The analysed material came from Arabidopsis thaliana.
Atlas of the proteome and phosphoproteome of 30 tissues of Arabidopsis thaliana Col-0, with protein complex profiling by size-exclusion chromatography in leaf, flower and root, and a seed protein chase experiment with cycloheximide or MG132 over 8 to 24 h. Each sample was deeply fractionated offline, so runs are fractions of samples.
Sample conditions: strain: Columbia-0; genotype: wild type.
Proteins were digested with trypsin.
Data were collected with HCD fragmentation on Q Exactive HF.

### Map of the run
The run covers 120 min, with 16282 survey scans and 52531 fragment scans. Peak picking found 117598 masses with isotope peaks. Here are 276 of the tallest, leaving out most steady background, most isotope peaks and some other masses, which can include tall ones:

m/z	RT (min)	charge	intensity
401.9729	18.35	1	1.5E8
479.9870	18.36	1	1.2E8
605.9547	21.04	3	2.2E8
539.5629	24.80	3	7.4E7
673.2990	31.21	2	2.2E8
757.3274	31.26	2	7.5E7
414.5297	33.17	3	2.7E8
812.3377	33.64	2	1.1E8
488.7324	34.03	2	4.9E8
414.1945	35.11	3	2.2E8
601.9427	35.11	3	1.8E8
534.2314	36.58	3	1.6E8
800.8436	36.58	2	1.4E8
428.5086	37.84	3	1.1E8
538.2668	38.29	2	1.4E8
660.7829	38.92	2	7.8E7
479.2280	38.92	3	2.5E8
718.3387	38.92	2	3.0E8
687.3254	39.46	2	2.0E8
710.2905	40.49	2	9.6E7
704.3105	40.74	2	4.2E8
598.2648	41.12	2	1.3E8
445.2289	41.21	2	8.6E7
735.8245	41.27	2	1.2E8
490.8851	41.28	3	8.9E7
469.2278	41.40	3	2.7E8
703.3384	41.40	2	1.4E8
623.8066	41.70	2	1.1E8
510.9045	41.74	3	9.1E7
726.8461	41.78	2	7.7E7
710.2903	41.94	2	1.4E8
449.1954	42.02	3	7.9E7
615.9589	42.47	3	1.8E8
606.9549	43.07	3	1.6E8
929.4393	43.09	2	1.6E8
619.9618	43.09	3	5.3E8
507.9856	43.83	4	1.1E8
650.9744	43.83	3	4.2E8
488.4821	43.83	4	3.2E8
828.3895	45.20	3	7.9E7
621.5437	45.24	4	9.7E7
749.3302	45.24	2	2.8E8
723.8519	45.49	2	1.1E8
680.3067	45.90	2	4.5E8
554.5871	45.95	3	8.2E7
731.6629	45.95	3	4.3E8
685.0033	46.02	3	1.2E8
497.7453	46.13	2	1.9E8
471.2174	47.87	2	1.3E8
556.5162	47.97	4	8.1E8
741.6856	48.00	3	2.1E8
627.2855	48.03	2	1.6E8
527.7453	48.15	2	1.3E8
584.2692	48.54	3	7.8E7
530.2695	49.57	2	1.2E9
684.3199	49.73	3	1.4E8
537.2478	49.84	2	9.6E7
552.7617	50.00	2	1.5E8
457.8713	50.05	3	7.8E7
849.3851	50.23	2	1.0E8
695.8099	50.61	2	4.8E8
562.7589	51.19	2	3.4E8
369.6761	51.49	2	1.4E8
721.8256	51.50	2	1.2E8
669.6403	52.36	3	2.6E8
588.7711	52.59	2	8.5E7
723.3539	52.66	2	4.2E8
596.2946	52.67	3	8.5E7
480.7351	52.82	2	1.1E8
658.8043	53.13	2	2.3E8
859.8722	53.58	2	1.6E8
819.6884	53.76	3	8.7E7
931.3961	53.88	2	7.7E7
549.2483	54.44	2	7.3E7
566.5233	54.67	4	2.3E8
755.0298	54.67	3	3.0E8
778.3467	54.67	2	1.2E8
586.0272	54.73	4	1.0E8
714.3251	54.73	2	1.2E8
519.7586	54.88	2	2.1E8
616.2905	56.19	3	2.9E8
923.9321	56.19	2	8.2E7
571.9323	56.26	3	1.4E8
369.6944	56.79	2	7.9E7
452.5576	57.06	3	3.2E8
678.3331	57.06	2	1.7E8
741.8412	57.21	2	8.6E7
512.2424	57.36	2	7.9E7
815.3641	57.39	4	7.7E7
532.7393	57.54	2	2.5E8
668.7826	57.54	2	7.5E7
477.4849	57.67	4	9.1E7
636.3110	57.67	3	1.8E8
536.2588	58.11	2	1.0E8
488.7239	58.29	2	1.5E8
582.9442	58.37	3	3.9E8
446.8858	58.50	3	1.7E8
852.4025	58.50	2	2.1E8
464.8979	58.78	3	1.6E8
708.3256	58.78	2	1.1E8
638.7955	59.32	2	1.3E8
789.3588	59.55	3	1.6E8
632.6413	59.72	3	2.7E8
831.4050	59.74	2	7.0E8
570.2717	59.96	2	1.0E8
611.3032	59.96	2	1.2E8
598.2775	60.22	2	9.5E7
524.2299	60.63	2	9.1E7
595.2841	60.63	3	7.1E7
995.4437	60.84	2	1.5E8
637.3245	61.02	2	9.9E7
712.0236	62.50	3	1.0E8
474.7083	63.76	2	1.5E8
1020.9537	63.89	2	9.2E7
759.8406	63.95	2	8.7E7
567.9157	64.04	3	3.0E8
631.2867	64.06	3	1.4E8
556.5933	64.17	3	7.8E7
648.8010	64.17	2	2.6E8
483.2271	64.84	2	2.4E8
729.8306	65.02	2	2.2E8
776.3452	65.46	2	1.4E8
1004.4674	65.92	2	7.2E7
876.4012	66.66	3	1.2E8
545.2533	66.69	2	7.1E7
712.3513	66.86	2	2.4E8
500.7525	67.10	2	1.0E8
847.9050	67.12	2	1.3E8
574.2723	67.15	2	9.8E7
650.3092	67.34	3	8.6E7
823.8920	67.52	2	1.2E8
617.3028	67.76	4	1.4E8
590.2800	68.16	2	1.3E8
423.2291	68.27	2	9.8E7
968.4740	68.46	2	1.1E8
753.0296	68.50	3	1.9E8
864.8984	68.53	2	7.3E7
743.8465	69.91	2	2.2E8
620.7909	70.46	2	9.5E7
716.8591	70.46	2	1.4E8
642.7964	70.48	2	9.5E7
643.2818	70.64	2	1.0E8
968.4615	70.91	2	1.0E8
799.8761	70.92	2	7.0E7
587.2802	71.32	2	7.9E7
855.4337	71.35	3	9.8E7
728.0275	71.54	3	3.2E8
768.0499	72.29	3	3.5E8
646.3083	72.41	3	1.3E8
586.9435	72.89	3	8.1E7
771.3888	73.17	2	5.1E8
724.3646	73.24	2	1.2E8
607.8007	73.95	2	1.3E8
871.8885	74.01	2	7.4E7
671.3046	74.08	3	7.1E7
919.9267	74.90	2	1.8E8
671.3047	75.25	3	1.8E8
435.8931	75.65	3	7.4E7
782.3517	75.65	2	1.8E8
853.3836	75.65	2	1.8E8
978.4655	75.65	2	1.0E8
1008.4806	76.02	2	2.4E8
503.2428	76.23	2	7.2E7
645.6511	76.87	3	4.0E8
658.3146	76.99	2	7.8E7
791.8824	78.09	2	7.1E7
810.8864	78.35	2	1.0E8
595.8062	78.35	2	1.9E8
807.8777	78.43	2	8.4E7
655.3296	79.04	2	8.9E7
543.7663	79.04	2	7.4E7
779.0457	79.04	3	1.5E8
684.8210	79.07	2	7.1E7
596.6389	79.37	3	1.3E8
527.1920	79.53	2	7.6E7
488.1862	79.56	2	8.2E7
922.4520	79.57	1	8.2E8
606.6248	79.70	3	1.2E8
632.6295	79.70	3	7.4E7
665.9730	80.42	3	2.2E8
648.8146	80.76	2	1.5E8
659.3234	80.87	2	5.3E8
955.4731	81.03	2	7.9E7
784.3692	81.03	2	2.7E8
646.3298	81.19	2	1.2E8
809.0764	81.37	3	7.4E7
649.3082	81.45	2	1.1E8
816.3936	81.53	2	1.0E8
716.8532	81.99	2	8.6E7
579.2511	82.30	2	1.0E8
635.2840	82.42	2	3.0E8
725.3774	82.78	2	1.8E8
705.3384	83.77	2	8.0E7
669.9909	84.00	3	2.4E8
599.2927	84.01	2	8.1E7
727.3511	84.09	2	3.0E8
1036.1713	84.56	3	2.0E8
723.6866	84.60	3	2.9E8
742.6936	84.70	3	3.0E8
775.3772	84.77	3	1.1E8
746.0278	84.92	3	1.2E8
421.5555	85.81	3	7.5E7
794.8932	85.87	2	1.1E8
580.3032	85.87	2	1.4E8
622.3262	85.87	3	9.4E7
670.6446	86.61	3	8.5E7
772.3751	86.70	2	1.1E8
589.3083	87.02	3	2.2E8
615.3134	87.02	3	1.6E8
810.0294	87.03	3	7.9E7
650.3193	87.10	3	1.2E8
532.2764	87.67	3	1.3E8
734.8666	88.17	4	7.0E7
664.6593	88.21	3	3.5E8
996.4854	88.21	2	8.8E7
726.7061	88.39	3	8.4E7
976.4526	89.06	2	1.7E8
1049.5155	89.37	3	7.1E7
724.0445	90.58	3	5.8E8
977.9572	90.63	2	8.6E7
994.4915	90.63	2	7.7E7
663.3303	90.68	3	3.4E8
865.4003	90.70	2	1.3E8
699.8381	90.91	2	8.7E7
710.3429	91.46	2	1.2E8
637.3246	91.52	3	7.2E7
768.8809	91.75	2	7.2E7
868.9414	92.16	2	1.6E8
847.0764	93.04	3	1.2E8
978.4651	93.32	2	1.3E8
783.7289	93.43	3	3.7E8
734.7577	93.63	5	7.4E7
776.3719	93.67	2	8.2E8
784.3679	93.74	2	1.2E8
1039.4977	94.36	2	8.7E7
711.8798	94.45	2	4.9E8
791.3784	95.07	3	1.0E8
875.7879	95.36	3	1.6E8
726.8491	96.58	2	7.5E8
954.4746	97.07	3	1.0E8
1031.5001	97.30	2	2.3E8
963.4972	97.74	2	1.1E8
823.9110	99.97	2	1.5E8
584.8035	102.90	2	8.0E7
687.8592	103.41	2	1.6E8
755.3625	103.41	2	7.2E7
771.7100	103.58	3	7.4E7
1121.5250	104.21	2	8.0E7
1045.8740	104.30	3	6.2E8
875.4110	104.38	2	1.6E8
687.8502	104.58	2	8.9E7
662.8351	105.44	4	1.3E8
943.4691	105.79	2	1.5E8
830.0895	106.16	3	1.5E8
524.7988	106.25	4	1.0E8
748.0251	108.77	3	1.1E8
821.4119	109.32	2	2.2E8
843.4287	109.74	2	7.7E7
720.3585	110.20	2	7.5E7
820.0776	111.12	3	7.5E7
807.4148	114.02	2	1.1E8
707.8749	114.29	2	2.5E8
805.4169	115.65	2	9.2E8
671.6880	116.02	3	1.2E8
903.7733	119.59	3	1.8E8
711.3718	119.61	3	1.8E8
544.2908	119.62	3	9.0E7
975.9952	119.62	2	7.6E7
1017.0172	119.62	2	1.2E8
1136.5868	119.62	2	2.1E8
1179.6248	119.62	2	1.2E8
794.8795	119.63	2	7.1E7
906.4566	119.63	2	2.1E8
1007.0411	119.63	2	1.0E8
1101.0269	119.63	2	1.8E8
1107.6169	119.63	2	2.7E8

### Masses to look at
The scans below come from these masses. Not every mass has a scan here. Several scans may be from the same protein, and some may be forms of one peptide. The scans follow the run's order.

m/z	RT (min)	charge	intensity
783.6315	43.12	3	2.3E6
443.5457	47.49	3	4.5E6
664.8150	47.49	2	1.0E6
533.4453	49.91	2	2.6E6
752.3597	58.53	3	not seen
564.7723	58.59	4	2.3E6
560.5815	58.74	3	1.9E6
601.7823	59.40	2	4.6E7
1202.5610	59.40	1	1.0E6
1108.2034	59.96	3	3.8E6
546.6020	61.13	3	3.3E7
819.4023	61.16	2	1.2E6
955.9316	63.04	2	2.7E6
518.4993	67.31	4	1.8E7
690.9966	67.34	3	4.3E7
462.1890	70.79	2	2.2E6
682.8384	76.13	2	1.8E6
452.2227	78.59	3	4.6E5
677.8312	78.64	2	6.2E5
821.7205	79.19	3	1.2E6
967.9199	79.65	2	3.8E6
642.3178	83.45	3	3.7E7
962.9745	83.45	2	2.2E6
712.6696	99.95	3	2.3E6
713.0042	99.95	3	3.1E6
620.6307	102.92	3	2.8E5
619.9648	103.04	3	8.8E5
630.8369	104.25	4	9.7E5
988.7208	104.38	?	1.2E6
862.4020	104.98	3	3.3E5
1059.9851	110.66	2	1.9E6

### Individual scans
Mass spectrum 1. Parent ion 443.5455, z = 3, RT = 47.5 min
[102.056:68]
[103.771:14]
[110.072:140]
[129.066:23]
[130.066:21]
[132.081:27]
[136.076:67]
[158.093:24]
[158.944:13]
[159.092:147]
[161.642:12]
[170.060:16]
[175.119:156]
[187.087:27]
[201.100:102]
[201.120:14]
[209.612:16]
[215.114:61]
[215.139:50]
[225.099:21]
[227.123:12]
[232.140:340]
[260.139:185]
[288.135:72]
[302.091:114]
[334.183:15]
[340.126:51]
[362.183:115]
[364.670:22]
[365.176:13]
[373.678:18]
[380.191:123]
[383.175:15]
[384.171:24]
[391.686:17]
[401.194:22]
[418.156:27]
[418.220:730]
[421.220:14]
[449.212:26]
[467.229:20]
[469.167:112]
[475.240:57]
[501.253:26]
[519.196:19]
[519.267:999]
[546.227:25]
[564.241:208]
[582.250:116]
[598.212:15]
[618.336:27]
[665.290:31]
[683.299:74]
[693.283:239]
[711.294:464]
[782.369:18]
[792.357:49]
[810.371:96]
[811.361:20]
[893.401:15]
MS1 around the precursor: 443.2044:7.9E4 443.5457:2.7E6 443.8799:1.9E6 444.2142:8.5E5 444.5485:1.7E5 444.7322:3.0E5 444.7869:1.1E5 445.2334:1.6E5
Fragment ions:
mz,ion
102.056,a1
110.072,immonium H
158.093,y1-NH3
159.092,immonium W
175.119,y1
201.100,y3-NH3 2+
209.612,y3 2+
215.114,y2-NH3
215.139,a2
225.099,internal HS
232.140,y2
260.139,y4 2+
288.135,internal TW
340.126,internal HSD
362.183,b3-H2O
380.191,b3
401.194,y3-NH3
418.220,y3
449.212,b4-H2O
467.229,b4
469.167,internal HSDE
501.253,y4-H2O
519.267,y4
564.241,b5-H2O
582.250,b5
618.336,y5
683.299,a6
693.283,b6-H2O
711.294,b6
782.369,a7
792.357,b7-H2O
810.371,b7
893.401,b8-H2O
Putative IDs:
1. EIHSDEVTWGR: 0.99

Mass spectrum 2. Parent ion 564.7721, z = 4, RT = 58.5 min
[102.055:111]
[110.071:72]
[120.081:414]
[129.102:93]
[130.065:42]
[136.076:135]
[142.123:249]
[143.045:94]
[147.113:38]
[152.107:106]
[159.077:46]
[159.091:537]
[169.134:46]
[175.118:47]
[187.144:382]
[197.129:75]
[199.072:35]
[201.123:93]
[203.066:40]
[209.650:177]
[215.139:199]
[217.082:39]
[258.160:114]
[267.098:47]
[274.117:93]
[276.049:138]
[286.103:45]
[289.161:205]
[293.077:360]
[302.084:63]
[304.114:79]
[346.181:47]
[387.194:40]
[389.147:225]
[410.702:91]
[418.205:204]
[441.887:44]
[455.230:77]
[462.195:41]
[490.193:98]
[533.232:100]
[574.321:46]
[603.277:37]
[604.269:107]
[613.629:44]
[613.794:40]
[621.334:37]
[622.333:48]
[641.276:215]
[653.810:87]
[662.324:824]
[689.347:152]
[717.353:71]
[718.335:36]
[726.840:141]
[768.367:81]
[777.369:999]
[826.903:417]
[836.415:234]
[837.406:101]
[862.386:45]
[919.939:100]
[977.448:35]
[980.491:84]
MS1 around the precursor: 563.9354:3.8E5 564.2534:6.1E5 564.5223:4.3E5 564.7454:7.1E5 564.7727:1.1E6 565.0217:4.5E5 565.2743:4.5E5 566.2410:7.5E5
Fragment ions:
mz,ion
102.055,immonium E
110.071,immonium H
159.091,immonium W
175.118,y1
187.144,a2
197.129,b2-H2O
201.123,internal VT
203.066,internal SD
215.139,b2
286.103,internal TSD-H2O
289.161,y2
304.114,internal TSD
389.147,internal SDW
418.205,y3
441.887,y11 3+
490.193,internal TSDW
533.232,y4
603.277,b5
604.269,y5
613.629,y15 3+
613.794,y10 2+
653.810,y11-NH3 2+
662.324,y11 2+
717.353,y6
718.335,y12-NH3 2+
726.840,y12 2+
768.367,y13-H2O 2+
777.369,y13 2+
826.903,y14 2+
919.939,y15 2+
977.448,y16 2+
Putative IDs:
1. LTSDWVTEPSRHELADENR as its M+1 isotope: 0.99

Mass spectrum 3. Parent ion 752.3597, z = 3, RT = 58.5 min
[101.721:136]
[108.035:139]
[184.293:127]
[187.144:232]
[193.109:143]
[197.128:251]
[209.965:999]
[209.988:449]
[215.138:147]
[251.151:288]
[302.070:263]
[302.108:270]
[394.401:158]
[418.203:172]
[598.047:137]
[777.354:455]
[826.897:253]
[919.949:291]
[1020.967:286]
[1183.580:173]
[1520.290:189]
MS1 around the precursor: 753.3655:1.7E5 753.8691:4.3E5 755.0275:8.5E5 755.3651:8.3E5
Fragment ions:
mz,ion
187.144,a2
197.128,b2-H2O
215.138,b2
418.203,y3
777.354,y13 2+
826.897,y14 2+
919.949,y15 2+
1020.967,y17 2+
Putative IDs:
1. LTSDWVTEPSRHELADENR: 0.90

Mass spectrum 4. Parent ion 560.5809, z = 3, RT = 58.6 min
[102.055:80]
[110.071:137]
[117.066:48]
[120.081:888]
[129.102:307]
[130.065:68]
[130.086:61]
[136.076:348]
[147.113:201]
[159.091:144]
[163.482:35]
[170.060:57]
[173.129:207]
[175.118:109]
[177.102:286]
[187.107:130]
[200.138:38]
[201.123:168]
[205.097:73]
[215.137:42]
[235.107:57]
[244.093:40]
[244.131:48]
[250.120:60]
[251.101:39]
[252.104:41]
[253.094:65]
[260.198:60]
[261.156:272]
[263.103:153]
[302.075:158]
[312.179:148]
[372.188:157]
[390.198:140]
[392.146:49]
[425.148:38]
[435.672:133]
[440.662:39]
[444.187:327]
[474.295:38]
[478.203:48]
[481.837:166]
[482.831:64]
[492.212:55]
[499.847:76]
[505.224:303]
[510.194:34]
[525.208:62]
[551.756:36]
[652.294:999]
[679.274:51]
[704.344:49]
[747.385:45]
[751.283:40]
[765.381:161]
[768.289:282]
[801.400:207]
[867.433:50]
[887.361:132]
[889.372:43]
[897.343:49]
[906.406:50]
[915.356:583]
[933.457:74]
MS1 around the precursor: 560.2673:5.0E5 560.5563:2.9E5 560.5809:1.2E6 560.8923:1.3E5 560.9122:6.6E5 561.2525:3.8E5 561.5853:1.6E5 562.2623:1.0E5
Fragment ions:
mz,ion
102.055,immonium E
110.071,immonium H
117.066,a2
120.081,immonium F
129.102,y1-H2O
130.086,y1-NH3
147.113,y1
244.093,internal EN
244.131,y2-NH3
261.156,y2
263.103,b5 2+
372.188,y3-H2O
390.198,y3
392.146,internal FDE
505.224,y4
510.194,internal ENHE
525.208,b5
652.294,y5
765.381,y6
768.289,b7
887.361,a8
897.343,b8-H2O
915.356,b8
Putative IDs:
1. SGENHENFIFDENK: 0.99

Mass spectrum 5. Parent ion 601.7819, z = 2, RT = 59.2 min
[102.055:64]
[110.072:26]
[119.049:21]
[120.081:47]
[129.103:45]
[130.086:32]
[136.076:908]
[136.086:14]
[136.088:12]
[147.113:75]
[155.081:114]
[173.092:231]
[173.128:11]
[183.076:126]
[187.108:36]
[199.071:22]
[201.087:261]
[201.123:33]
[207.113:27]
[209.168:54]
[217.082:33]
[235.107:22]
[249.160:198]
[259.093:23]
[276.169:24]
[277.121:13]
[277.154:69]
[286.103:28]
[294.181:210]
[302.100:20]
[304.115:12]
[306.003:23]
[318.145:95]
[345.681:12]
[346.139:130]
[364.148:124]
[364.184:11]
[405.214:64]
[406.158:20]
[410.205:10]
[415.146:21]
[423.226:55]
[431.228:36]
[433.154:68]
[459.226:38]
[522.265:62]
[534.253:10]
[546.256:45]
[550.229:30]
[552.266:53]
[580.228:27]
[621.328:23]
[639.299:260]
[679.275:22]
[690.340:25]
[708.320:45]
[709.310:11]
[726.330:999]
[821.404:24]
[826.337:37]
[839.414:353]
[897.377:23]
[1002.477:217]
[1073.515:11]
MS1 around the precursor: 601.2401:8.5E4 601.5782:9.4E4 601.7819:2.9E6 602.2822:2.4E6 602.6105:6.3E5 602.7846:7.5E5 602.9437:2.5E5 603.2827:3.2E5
Fragment ions:
mz,ion
102.055,a1
120.081,immonium F
129.103,y1-H2O
130.086,y1-NH3
136.076,immonium Y
147.113,y1
173.092,a2
173.128,internal LS-CO
183.076,b2-H2O
199.071,internal SE-H2O
201.087,b2
201.123,internal LS
207.113,internal AY-CO
217.082,internal SE
235.107,internal AY
259.093,internal EE
276.169,y2-H2O
277.154,y2-NH3
286.103,internal SSE-H2O
294.181,y2
304.115,internal SSE
346.139,b3-H2O
364.148,b3
364.184,internal YLS
405.214,y3-H2O
406.158,internal EEF
423.226,y3
433.154,internal SSEE
459.226,b4-H2O
534.253,y4-H2O
546.256,b5-H2O
552.266,y4
639.299,y5
708.320,y6-H2O
709.310,y6-NH3
726.330,y6
821.404,y7-H2O
839.414,y7
1002.477,y8
1073.515,y9
Putative IDs:
1. EAYLSSEEFK: 0.99
Likely also present: HDVAVVSEAAFENC[Carbamidomethyl]EK (3+), giving b5 522.265, y4 550.229, y5 679.275, y6 826.337, y7 897.377

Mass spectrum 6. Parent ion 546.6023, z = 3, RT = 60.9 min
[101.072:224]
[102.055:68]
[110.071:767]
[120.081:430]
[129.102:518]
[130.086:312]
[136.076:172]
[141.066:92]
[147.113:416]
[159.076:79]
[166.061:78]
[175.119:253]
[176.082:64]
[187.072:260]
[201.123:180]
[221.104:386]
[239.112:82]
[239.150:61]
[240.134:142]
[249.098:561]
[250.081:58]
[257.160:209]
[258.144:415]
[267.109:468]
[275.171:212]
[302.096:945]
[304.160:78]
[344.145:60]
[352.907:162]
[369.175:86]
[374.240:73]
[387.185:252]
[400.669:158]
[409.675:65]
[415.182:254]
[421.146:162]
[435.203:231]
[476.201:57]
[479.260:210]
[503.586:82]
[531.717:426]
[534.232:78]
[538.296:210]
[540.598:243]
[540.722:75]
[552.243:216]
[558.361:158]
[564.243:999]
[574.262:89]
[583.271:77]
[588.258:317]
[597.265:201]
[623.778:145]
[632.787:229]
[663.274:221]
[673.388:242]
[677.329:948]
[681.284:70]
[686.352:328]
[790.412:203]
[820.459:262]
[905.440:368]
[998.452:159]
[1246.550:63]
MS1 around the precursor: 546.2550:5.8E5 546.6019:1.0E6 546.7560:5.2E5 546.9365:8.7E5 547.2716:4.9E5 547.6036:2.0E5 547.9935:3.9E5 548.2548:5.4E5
Fragment ions:
mz,ion
101.072,immonium Q
102.055,a1
110.071,immonium H
120.081,immonium F
129.102,y1-H2O
130.086,y1-NH3
147.113,y1
239.112,a2
249.098,b2-H2O
257.160,y2-H2O
258.144,y2-NH3
267.109,b2
275.171,y2
374.240,y3
400.669,b7-H2O 2+
409.675,b7 2+
421.146,b4-H2O
479.260,y8 2+
503.586,y13 3+
531.717,b9-H2O 2+
534.232,b5-H2O
540.598,parent-H2O 3+
540.722,b9 2+
552.243,b5
558.361,y5
588.258,b10-H2O 2+
597.265,b10 2+
623.778,b11-H2O 2+
632.787,b11 2+
663.274,b6-H2O
673.388,y6
681.284,b6
686.352,y12 2+
820.459,y7
1246.550,b11-H2O
Putative IDs:
1. EHGDLEHFDLAVQK: 0.99
Likely also present: ADDLIEMER (2+), giving y1 175.119, b2 187.072, b3 302.096, y2 304.160, b4 415.182, y3 435.203, y4 564.243, y5 677.329, y6 790.412, y7 905.440

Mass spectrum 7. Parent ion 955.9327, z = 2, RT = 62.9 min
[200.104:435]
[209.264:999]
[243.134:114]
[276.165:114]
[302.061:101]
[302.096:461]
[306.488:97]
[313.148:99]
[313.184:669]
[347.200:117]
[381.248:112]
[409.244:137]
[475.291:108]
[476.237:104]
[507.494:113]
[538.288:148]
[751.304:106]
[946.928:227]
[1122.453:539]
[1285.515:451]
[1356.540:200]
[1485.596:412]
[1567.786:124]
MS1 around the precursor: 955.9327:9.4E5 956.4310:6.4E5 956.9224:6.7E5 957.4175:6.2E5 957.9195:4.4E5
Fragment ions:
mz,ion
200.104,b2
243.134,internal LE
276.165,y2
313.184,b3
347.200,y3
409.244,b4-NH3
538.288,b5-NH3
751.304,y6
946.928,parent-H2O 2+
1122.453,y9
1285.515,y10
1356.540,y11
1485.596,y12
Putative IDs:
1. QALLEAYDQQC[Carbamidomethyl]DEATR: 0.99

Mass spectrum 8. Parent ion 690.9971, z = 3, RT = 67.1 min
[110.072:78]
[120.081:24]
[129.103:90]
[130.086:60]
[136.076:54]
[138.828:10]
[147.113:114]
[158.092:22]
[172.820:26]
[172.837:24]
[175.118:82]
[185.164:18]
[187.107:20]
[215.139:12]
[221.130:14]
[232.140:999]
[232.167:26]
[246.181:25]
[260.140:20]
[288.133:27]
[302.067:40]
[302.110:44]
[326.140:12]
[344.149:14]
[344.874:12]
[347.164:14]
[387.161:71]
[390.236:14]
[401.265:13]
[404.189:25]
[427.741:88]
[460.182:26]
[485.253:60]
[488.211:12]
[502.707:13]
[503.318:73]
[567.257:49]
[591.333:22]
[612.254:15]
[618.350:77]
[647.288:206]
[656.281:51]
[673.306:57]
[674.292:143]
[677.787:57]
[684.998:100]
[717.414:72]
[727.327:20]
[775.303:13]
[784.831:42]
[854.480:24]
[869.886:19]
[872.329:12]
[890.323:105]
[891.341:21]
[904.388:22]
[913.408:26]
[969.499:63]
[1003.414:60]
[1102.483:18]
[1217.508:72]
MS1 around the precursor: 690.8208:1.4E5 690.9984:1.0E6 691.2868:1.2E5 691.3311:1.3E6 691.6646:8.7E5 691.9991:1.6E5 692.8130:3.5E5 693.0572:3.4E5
Fragment ions:
mz,ion
110.072,immonium H
129.103,y1-H2O
130.086,y1-NH3
147.113,y1
187.107,y4-NH3 2+
246.181,y2
387.161,internal RDD
390.236,y4
427.741,y8 2+
485.253,y9 2+
503.318,y5
591.333,y11 2+
618.350,y6
677.787,b11 2+
684.998,parent-H2O 3+
717.414,y7
727.327,b12 2+
775.303,b6
784.831,b13 2+
854.480,y8
869.886,b15 2+
872.329,b7-H2O
890.323,b7
904.388,b16-H2O 2+
913.408,b16 2+
969.499,y9
1003.414,b8
1102.483,b9
1217.508,b10
Putative IDs:
1. EC[Carbamidomethyl]VRDDDLVDHVDLGSVK: 0.99

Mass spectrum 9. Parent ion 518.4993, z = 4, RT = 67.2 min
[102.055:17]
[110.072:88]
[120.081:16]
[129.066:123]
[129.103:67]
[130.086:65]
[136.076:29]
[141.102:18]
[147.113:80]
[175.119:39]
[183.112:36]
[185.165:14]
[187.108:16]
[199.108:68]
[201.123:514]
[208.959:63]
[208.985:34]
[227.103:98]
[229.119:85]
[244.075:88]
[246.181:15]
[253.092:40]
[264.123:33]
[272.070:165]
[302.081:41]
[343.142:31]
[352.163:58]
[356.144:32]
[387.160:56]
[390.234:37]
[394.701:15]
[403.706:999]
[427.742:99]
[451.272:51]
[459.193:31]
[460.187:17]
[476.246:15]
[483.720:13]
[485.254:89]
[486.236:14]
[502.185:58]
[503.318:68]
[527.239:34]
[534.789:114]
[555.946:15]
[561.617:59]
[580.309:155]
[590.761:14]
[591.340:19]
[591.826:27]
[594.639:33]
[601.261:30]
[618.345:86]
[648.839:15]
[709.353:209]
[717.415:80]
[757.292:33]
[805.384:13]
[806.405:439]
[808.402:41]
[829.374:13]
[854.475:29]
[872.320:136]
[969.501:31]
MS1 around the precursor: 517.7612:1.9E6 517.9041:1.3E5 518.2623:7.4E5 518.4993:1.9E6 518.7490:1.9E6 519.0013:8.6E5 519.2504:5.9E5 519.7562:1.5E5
Same neutral mass as scan 8, at another charge and at about the same time. Shared peaks include that scan's y4, y5, y6, y7, y8, y8 2+, y9 and y9 2+.
Fragment ions:
mz,ion
102.055,a1
110.072,immonium H
129.103,y1-H2O
130.086,y1-NH3
147.113,y1
187.108,y4-NH3 2+
246.181,y2
264.123,b4-H2O 2+
272.070,b2-H2O
352.163,internal VDH
387.160,internal RDD
390.234,y4
427.742,y8 2+
476.246,y9-H2O 2+
485.254,y9 2+
486.236,y17 4+
503.318,y5
527.239,b4-H2O
534.789,y10 2+
561.617,y15 3+
594.639,y16 3+
618.345,y6
648.839,y12 2+
717.415,y7
757.292,b6-H2O
854.475,y8
872.320,b7-H2O
969.501,y9
Putative IDs:
1. EC[Carbamidomethyl]VRDDDLVDHVDLGSVK: 0.99

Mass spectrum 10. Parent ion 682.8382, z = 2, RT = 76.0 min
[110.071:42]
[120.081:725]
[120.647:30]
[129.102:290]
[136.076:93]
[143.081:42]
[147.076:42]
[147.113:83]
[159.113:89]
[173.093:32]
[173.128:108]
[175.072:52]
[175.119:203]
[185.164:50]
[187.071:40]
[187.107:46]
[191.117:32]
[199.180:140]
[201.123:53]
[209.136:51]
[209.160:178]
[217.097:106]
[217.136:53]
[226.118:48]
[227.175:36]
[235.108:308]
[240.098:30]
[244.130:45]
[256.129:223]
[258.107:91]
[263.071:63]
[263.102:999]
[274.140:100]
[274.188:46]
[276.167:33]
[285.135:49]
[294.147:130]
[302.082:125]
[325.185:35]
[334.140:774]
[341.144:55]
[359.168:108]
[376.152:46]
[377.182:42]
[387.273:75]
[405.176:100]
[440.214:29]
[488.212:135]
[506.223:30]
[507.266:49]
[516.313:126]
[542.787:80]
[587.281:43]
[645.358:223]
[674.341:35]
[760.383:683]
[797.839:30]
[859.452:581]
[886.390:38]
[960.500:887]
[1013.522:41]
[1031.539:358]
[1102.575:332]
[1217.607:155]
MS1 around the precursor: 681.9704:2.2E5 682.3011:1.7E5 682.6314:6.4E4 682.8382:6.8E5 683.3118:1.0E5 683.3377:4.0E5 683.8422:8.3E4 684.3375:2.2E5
Fragment ions:
mz,ion
120.081,immonium F
143.081,internal AA
173.093,internal AT
173.128,internal TV-CO
175.119,y1
187.071,internal DA
201.123,internal TV
226.118,internal AAT-H2O
235.108,a2
244.130,internal AAT
258.107,internal DAA
263.102,b2
274.188,y2
334.140,b3
377.182,a4
387.273,y3
405.176,b4
488.212,b5-H2O
506.223,b5
507.266,y9-H2O 2+
516.313,y4
542.787,y10-H2O 2+
587.281,b6-H2O
645.358,y5
760.383,y6
859.452,y7
960.500,y8
1013.522,y9-H2O
1031.539,y9
1102.575,y10
1217.607,y11
Putative IDs:
1. FDAATVDEELVR: 0.99

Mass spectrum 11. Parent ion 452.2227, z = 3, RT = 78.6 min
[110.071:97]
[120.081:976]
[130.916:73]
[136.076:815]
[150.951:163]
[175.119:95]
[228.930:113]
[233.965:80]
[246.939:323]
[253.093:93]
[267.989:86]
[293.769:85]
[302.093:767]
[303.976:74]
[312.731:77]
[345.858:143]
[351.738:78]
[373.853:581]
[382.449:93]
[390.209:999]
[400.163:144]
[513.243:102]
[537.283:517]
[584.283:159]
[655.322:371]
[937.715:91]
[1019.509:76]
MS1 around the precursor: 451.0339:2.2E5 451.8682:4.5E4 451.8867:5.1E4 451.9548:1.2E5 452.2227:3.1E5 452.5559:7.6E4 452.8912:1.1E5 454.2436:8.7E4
Fragment ions:
mz,ion
110.071,immonium H
120.081,immonium F
136.076,immonium Y
175.119,y1
253.093,b2
390.209,y4
400.163,b3
513.243,b4
537.283,y5
584.283,b5
655.322,b6
Putative IDs:
1. DHFLAAYFGGTR: 0.99

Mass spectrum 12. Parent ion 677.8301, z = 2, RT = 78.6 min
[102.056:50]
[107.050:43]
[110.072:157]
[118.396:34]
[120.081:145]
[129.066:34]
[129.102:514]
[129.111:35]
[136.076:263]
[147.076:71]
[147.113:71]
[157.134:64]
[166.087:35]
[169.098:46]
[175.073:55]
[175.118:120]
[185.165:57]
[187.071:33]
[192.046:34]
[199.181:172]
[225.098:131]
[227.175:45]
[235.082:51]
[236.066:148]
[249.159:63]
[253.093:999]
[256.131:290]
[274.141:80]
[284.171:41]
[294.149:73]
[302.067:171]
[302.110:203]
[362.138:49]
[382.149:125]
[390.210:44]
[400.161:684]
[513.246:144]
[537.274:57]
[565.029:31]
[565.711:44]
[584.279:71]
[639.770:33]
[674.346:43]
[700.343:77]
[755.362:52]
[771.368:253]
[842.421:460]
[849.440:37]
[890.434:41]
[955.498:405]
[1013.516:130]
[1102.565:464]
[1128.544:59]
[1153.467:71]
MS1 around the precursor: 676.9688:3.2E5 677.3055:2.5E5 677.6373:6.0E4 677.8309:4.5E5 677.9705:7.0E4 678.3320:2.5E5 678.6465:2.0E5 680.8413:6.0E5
Same neutral mass as scan 11, at another charge and at about the same time. Recurring here: that scan's b2, b3, b4, b5, y1, y4 and y5.
Fragment ions:
mz,ion
110.072,immonium H
120.081,immonium F
136.076,immonium Y
175.118,y1
225.098,a2
235.082,b2-H2O
253.093,b2
382.149,b3-H2O
390.210,y4
400.161,b3
513.246,b4
537.274,y5
584.279,b5
700.343,y6
771.368,y7
842.421,y8
955.498,y9
1102.565,y10
Putative IDs:
1. DHFLAAYFGGTR: 0.99

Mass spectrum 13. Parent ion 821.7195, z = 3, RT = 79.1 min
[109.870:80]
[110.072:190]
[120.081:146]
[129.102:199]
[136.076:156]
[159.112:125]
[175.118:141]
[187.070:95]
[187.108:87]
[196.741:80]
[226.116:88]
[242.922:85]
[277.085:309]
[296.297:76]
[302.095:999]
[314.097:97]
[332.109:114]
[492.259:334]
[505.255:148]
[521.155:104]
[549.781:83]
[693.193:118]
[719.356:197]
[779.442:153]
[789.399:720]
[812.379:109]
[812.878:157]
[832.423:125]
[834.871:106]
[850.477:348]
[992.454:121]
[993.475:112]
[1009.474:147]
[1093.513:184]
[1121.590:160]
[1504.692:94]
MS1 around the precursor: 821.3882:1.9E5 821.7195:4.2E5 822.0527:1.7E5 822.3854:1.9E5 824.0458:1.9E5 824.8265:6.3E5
Fragment ions:
mz,ion
110.072,immonium H
136.076,immonium Y
175.118,y1
314.097,b3-H2O
332.109,b3
505.255,y4
719.356,y6
832.423,y7
992.454,y8
1009.474,y16 2+
1093.513,y9
1504.692,y12-H2O
Putative IDs:
1. DESLPLREEHYTC[Carbamidomethyl]LVDLC[Carbamidomethyl]GR as its M+1 isotope: 0.90

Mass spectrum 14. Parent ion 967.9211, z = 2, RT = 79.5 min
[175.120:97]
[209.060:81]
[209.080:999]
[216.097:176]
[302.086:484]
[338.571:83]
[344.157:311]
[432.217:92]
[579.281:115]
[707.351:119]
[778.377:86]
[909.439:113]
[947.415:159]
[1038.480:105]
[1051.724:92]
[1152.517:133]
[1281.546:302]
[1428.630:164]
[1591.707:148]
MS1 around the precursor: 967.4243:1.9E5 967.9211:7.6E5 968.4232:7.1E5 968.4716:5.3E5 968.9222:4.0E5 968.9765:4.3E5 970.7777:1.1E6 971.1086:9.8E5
Fragment ions:
mz,ion
175.120,y1
216.097,b2
344.157,b3
432.217,y3
579.281,y4
707.351,y5
778.377,y6
909.439,y7
1038.480,y8
1152.517,y9
1281.546,y10
1428.630,y11
1591.707,y12
Putative IDs:
1. SQQYFENEMAQFQER: 0.99

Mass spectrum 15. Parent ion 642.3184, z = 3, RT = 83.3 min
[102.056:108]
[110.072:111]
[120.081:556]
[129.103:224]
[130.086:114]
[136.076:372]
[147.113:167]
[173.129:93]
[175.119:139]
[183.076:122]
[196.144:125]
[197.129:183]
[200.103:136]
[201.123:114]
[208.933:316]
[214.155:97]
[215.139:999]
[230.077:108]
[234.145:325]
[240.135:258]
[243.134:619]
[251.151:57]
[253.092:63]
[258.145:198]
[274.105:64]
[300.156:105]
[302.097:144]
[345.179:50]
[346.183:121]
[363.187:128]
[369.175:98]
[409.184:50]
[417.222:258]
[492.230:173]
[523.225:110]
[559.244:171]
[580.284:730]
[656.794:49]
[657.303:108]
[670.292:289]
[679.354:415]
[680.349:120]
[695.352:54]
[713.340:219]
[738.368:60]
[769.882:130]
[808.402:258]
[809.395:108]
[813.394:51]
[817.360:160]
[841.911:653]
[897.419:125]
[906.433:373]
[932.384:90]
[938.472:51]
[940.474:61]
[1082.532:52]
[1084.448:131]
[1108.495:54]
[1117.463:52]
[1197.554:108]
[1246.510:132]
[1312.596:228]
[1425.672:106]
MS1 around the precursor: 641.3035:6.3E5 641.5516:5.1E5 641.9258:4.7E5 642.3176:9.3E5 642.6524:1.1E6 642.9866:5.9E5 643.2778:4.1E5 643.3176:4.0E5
Fragment ions:
mz,ion
102.056,immonium E
120.081,immonium F
129.103,y1-H2O
130.086,y1-NH3
147.113,y1
173.129,internal SL-CO
201.123,internal SL
215.139,a2
234.145,y2
240.135,internal GSL-H2O
243.134,b2
258.145,internal GSL
274.105,internal EGS
300.156,b3
345.179,y3-H2O
363.187,y3
369.175,b4-H2O
492.230,y4
656.794,y11 2+
713.340,y12 2+
738.368,y6
769.882,y13 2+
813.394,y14 2+
841.911,y15 2+
897.419,y16-H2O 2+
906.433,y16 2+
1082.532,y9
1197.554,y10
1312.596,y11
1425.672,y12
Putative IDs:
1. IEGSLLDDTDKFVEESK: 0.99

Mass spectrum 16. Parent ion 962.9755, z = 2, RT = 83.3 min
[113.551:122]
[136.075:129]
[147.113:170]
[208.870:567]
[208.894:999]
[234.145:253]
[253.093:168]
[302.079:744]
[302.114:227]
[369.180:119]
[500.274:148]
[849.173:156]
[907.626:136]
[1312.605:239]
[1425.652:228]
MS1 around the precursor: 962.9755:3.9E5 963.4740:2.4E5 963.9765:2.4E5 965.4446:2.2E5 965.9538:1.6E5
Same neutral mass as scan 15, at another charge and at about the same time. Recurring here: scan 15's y1, y2, y11 and y12.
Fragment ions:
mz,ion
147.113,y1
234.145,y2
369.180,b4-H2O
500.274,b5
1312.605,y11
1425.652,y12
Putative IDs:
1. IEGSLLDDTDKFVEESK: 0.90

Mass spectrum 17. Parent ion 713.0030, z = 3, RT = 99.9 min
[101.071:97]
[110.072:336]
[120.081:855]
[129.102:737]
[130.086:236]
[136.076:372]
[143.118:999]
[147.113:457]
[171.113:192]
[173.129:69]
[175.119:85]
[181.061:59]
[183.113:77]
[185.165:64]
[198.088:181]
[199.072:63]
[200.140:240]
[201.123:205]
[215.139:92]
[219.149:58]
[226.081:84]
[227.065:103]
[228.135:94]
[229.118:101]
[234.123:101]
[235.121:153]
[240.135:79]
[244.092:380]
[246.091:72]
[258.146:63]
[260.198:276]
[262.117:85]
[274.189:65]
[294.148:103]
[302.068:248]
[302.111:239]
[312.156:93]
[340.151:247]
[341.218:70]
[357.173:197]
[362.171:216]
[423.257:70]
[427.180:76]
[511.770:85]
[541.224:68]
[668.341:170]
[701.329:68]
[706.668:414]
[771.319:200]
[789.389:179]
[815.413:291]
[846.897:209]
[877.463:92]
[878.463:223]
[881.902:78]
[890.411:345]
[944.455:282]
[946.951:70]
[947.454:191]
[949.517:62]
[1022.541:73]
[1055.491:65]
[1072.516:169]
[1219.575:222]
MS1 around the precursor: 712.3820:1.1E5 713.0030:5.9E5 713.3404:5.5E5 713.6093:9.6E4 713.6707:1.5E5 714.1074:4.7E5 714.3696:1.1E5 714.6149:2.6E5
Fragment ions:
mz,ion
101.071,a1
120.081,immonium F
129.102,y1-H2O
130.086,y1-NH3
136.076,immonium Y
147.113,y1
173.129,internal LS-CO
183.113,internal LS-H2O
201.123,internal LS
226.081,b2-H2O
227.065,b2-NH3
229.118,internal DL
240.135,internal EK-H2O
244.092,b2
246.091,internal MN
258.146,internal EK
260.198,y2
340.151,b3-NH3
357.173,b3
423.257,y3
427.180,b4-NH3
541.224,b5-H2O
668.341,y5
706.668,parent-H2O 3+
771.319,b7-H2O
789.389,y12 2+
815.413,y6
846.897,y13 2+
881.902,y14-NH3 2+
890.411,y14 2+
944.455,y7
946.951,y15 2+
947.454,y15 2+ M+1
1055.491,y8-NH3
1072.516,y8
1219.575,y9
Putative IDs:
1. QDLSDTEKFQEFMNYIK as its M+1 isotope: 0.99

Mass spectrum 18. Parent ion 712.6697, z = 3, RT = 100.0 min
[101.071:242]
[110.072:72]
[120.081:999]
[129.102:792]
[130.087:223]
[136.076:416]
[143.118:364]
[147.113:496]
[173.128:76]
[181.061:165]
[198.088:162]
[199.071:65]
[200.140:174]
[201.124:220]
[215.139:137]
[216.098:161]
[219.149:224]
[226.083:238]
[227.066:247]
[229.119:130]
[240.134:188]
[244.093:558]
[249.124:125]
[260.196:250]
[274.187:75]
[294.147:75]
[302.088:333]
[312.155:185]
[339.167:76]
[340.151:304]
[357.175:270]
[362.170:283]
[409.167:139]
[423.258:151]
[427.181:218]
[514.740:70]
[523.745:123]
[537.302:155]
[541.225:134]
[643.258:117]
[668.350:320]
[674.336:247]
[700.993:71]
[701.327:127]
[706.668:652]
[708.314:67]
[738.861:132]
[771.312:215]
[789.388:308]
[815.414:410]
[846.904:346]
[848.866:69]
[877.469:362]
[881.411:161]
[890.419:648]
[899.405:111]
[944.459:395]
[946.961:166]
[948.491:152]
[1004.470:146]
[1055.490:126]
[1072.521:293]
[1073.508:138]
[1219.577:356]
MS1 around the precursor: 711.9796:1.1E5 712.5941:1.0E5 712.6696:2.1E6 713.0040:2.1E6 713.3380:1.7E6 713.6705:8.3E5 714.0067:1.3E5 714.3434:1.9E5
Fragment ions:
mz,ion
101.071,a1
120.081,immonium F
129.102,y1-H2O
130.087,y1-NH3
136.076,immonium Y
147.113,y1
173.128,internal LS-CO
201.124,internal LS
216.098,a2
226.083,b2-H2O
227.066,b2-NH3
229.119,internal DL
244.093,b2
260.196,y2
339.167,b3-H2O
340.151,b3-NH3
357.175,b3
423.258,y3
427.181,b4-NH3
523.745,b9-H2O 2+
537.302,y4
541.225,b5-H2O
643.258,b6-NH3
668.350,y5
674.336,y10 2+
706.668,parent-H2O 3+
738.861,y11 2+
771.312,b7-H2O
789.388,y12 2+
815.414,y6
846.904,y13 2+
848.866,b14-NH3 2+
881.411,y14-H2O 2+
890.419,y14 2+
899.405,b8-H2O
944.459,y7
946.961,y15 2+
1004.470,y16 2+
1055.490,y8-NH3
1072.521,y8
1219.577,y9
Putative IDs:
1. QDLSDTEKFQEFMNYIK: 0.99

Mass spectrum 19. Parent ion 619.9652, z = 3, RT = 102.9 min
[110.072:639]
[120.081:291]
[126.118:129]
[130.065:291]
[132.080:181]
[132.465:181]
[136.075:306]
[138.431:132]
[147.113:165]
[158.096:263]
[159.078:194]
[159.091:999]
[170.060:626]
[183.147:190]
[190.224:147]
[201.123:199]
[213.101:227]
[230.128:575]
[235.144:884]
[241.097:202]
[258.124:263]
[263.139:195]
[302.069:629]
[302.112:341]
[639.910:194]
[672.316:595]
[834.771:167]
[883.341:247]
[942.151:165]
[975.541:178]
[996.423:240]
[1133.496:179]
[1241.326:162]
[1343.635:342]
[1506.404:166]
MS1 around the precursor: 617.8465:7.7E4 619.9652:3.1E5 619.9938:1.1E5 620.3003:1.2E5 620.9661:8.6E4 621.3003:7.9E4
Fragment ions:
mz,ion
110.072,immonium H
159.091,immonium W
230.128,a2
258.124,b2
672.316,y11 2+
883.341,y7
975.541,b9
996.423,y8
1133.496,y9
1343.635,y11
Putative IDs:
1. WASAVPIHLMADMMER: 0.90

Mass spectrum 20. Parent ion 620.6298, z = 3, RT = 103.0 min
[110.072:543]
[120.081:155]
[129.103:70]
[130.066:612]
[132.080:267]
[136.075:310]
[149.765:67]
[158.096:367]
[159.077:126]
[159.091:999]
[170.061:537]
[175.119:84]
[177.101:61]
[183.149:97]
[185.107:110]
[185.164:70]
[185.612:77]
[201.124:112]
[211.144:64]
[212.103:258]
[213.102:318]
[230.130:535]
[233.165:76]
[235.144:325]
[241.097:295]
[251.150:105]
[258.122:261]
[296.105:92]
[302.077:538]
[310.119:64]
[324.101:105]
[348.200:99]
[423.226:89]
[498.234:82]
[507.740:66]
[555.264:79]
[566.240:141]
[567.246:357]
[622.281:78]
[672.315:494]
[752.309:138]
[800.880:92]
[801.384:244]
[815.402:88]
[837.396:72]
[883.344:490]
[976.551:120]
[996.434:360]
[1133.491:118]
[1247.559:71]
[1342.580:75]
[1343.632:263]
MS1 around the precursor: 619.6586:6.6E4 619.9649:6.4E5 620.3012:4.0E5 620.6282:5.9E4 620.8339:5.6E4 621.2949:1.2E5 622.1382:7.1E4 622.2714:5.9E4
Fragment ions:
mz,ion
110.072,immonium H
159.077,internal AS
159.091,immonium W
175.119,y1
183.149,internal PI-CO
211.144,internal PI
230.130,a2
251.150,internal IH
258.122,b2
348.200,internal PIH
566.240,y4
567.246,y9 2+
672.315,y11 2+
752.309,y6
800.880,y14 2+
801.384,y14 2+ M+1
883.344,y7
996.434,y8
1133.491,y9
1343.632,y11
Putative IDs:
1. WASAVPIHLMADMMER as its M+2 isotope: 0.90

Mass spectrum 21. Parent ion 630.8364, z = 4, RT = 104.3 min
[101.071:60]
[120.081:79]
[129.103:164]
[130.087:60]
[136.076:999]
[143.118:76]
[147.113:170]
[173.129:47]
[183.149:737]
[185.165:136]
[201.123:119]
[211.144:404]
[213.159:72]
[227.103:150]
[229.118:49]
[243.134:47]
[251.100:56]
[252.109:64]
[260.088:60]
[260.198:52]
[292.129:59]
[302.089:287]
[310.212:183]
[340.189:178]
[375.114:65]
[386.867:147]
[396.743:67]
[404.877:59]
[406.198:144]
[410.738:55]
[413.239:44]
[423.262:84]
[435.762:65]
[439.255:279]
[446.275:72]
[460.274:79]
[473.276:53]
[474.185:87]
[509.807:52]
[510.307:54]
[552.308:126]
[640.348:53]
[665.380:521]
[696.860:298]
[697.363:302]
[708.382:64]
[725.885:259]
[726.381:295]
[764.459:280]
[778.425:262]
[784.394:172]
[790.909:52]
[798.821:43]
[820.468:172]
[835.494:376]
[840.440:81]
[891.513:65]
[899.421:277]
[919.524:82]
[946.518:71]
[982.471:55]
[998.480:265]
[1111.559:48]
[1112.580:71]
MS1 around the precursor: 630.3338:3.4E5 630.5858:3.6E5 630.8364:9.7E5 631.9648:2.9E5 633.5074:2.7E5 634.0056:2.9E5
Fragment ions:
mz,ion
101.071,immonium Q
129.103,y1-H2O
130.087,y1-NH3
136.076,immonium Y
147.113,y1
252.109,b2
260.088,internal DSG
260.198,y2
375.114,internal DSGD
406.198,internal LEY
410.738,b7 2+
413.239,internal AVLE
423.262,y3
460.274,b8 2+
473.276,y8-H2O 2+
509.807,b9 2+
510.307,b9 2+ M+1
552.308,y4
665.380,y5
696.860,b13 2+
697.363,b13 2+ M+1
764.459,y6
820.468,b7
835.494,y7
946.518,y8-NH3
Putative IDs:
1. NHKDVLIVVDSGDYQAVLEYLK as its M+2 isotope: 0.99

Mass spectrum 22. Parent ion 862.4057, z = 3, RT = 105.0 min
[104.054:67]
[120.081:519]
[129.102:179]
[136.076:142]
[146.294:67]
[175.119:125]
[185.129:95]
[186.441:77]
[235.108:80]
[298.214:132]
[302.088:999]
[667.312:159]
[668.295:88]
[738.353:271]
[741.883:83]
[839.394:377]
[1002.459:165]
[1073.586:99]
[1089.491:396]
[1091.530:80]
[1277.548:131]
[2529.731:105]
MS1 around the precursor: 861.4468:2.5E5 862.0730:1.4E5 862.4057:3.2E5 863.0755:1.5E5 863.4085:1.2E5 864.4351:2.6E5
Fragment ions:
mz,ion
104.054,immonium M
120.081,immonium F
136.076,immonium Y
175.119,y1
235.108,internal FS
667.312,y5
738.353,y6
839.394,y7
1002.459,y8
1073.586,b10
1089.491,y9
1277.548,y11
Putative IDs:
1. KIGAFDNLVDFSGMSYTASEFER as its M+1 isotope: 0.90

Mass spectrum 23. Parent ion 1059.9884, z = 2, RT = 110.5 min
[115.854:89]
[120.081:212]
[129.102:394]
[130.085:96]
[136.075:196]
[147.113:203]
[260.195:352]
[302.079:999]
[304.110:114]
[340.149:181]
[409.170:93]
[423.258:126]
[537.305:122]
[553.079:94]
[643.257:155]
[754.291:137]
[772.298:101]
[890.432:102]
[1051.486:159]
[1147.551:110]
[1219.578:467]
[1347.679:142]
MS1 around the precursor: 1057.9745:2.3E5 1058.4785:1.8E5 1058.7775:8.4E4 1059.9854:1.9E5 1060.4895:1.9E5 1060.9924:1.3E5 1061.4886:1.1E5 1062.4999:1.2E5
Against scan 18, the neutral mass is about 17.03 Da lighter. Recurring here: scan 18's y1, y2, y3, y4, y9 and y14 2+. Shifted by that mass: scan 18's b3 to 340.149.
Fragment ions:
mz,ion
120.081,immonium F
129.102,y1-H2O
130.085,y1-NH3
136.075,immonium Y
147.113,y1
260.195,y2
340.149,b3
409.170,b4-H2O
423.258,y3
537.305,y4
643.257,b6
754.291,b7-H2O
772.298,b7
890.432,y14 2+
1051.486,parent-NH3 2+
1219.578,y9
1347.679,y10
Putative IDs:
1. [Gln->pyro-Glu]-QDLSDTEKFQEFMNYIK: 0.99

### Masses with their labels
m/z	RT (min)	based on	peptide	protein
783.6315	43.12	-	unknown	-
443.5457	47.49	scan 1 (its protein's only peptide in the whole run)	EIHSDEVTWGR	At4g25870 (Q9SVZ8) (rests on one peptide)
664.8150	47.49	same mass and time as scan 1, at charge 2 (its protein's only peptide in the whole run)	EIHSDEVTWGR	At4g25870 (Q9SVZ8) (rests on one peptide)
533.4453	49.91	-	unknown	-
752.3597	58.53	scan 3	LTSDWVTEPSRHELADENR	GAUT11
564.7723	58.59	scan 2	LTSDWVTEPSRHELADENR as its M+1 isotope	GAUT11
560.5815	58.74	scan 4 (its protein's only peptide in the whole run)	SGENHENFIFDENK	tRNA pseudouridine synthase (F4JZU2) (rests on one peptide)
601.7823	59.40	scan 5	EAYLSSEEFK	VLN4
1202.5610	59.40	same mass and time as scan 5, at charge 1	EAYLSSEEFK	VLN4
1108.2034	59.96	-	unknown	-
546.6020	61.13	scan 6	EHGDLEHFDLAVQK	hypothetical protein (A0A7G2F229)
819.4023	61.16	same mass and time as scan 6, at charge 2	EHGDLEHFDLAVQK	hypothetical protein (A0A7G2F229)
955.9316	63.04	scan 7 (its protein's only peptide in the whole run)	QALLEAYDQQC[Carbamidomethyl]DEATR	AUG5 (rests on one peptide)
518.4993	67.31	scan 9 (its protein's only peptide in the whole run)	EC[Carbamidomethyl]VRDDDLVDHVDLGSVK	RNA polymerase subunit (Q8LD68) (rests on one peptide)
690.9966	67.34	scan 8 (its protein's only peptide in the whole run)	EC[Carbamidomethyl]VRDDDLVDHVDLGSVK	RNA polymerase subunit (Q8LD68) (rests on one peptide)
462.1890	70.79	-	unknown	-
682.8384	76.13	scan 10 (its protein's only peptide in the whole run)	FDAATVDEELVR	RING-type E3 ubiquitin transferase (A0A1I9LQ28) (rests on one peptide)
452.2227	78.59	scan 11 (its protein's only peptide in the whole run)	DHFLAAYFGGTR	Sialidase domain-containing protein (Q9FHH3) (rests on one peptide)
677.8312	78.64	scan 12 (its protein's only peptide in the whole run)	DHFLAAYFGGTR	Sialidase domain-containing protein (Q9FHH3) (rests on one peptide)
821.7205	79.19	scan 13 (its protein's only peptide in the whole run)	DESLPLREEHYTC[Carbamidomethyl]LVDLC[Carbamidomethyl]GR as its M+1 isotope	hypothetical protein (A0A7G2EHA6) (rests on one peptide)
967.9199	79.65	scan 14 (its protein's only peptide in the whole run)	SQQYFENEMAQFQER	Expressed protein (Q8RV68) (rests on one peptide)
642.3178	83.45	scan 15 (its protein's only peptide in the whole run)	IEGSLLDDTDKFVEESK	At2g04865 (rests on one peptide)
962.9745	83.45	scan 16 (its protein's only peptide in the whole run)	IEGSLLDDTDKFVEESK	At2g04865 (rests on one peptide)
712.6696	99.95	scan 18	QDLSDTEKFQEFMNYIK	hypothetical protein (A0A7G2F229)
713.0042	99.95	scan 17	QDLSDTEKFQEFMNYIK as its M+1 isotope	hypothetical protein (A0A7G2F229)
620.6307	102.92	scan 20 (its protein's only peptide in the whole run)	WASAVPIHLMADMMER as its M+2 isotope	STIPL1 (rests on one peptide)
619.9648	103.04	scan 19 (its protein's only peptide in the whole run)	WASAVPIHLMADMMER	STIPL1 (rests on one peptide)
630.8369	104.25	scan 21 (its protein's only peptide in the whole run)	NHKDVLIVVDSGDYQAVLEYLK as its M+2 isotope	hypothetical protein (A0A7G2EHA6) (rests on one peptide)
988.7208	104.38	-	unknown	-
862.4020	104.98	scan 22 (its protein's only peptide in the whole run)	KIGAFDNLVDFSGMSYTASEFER as its M+1 isotope	ECA3 (rests on one peptide)
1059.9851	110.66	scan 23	[Gln->pyro-Glu]-QDLSDTEKFQEFMNYIK	hypothetical protein (A0A7G2F229)

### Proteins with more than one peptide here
- Scans 6, 17, 18 and 23: 2 peptides of hypothetical protein (AT9943_LOCUS16530, A0A7G2F229). These scans cover residues 286-302 and 536-549 of its 828 residues.
- Scans 13 and 21: 2 peptides of hypothetical protein (AT9943_LOCUS8524, A0A7G2EHA6). These scans cover residues 207-228 and 1048-1067 of its 1212 residues.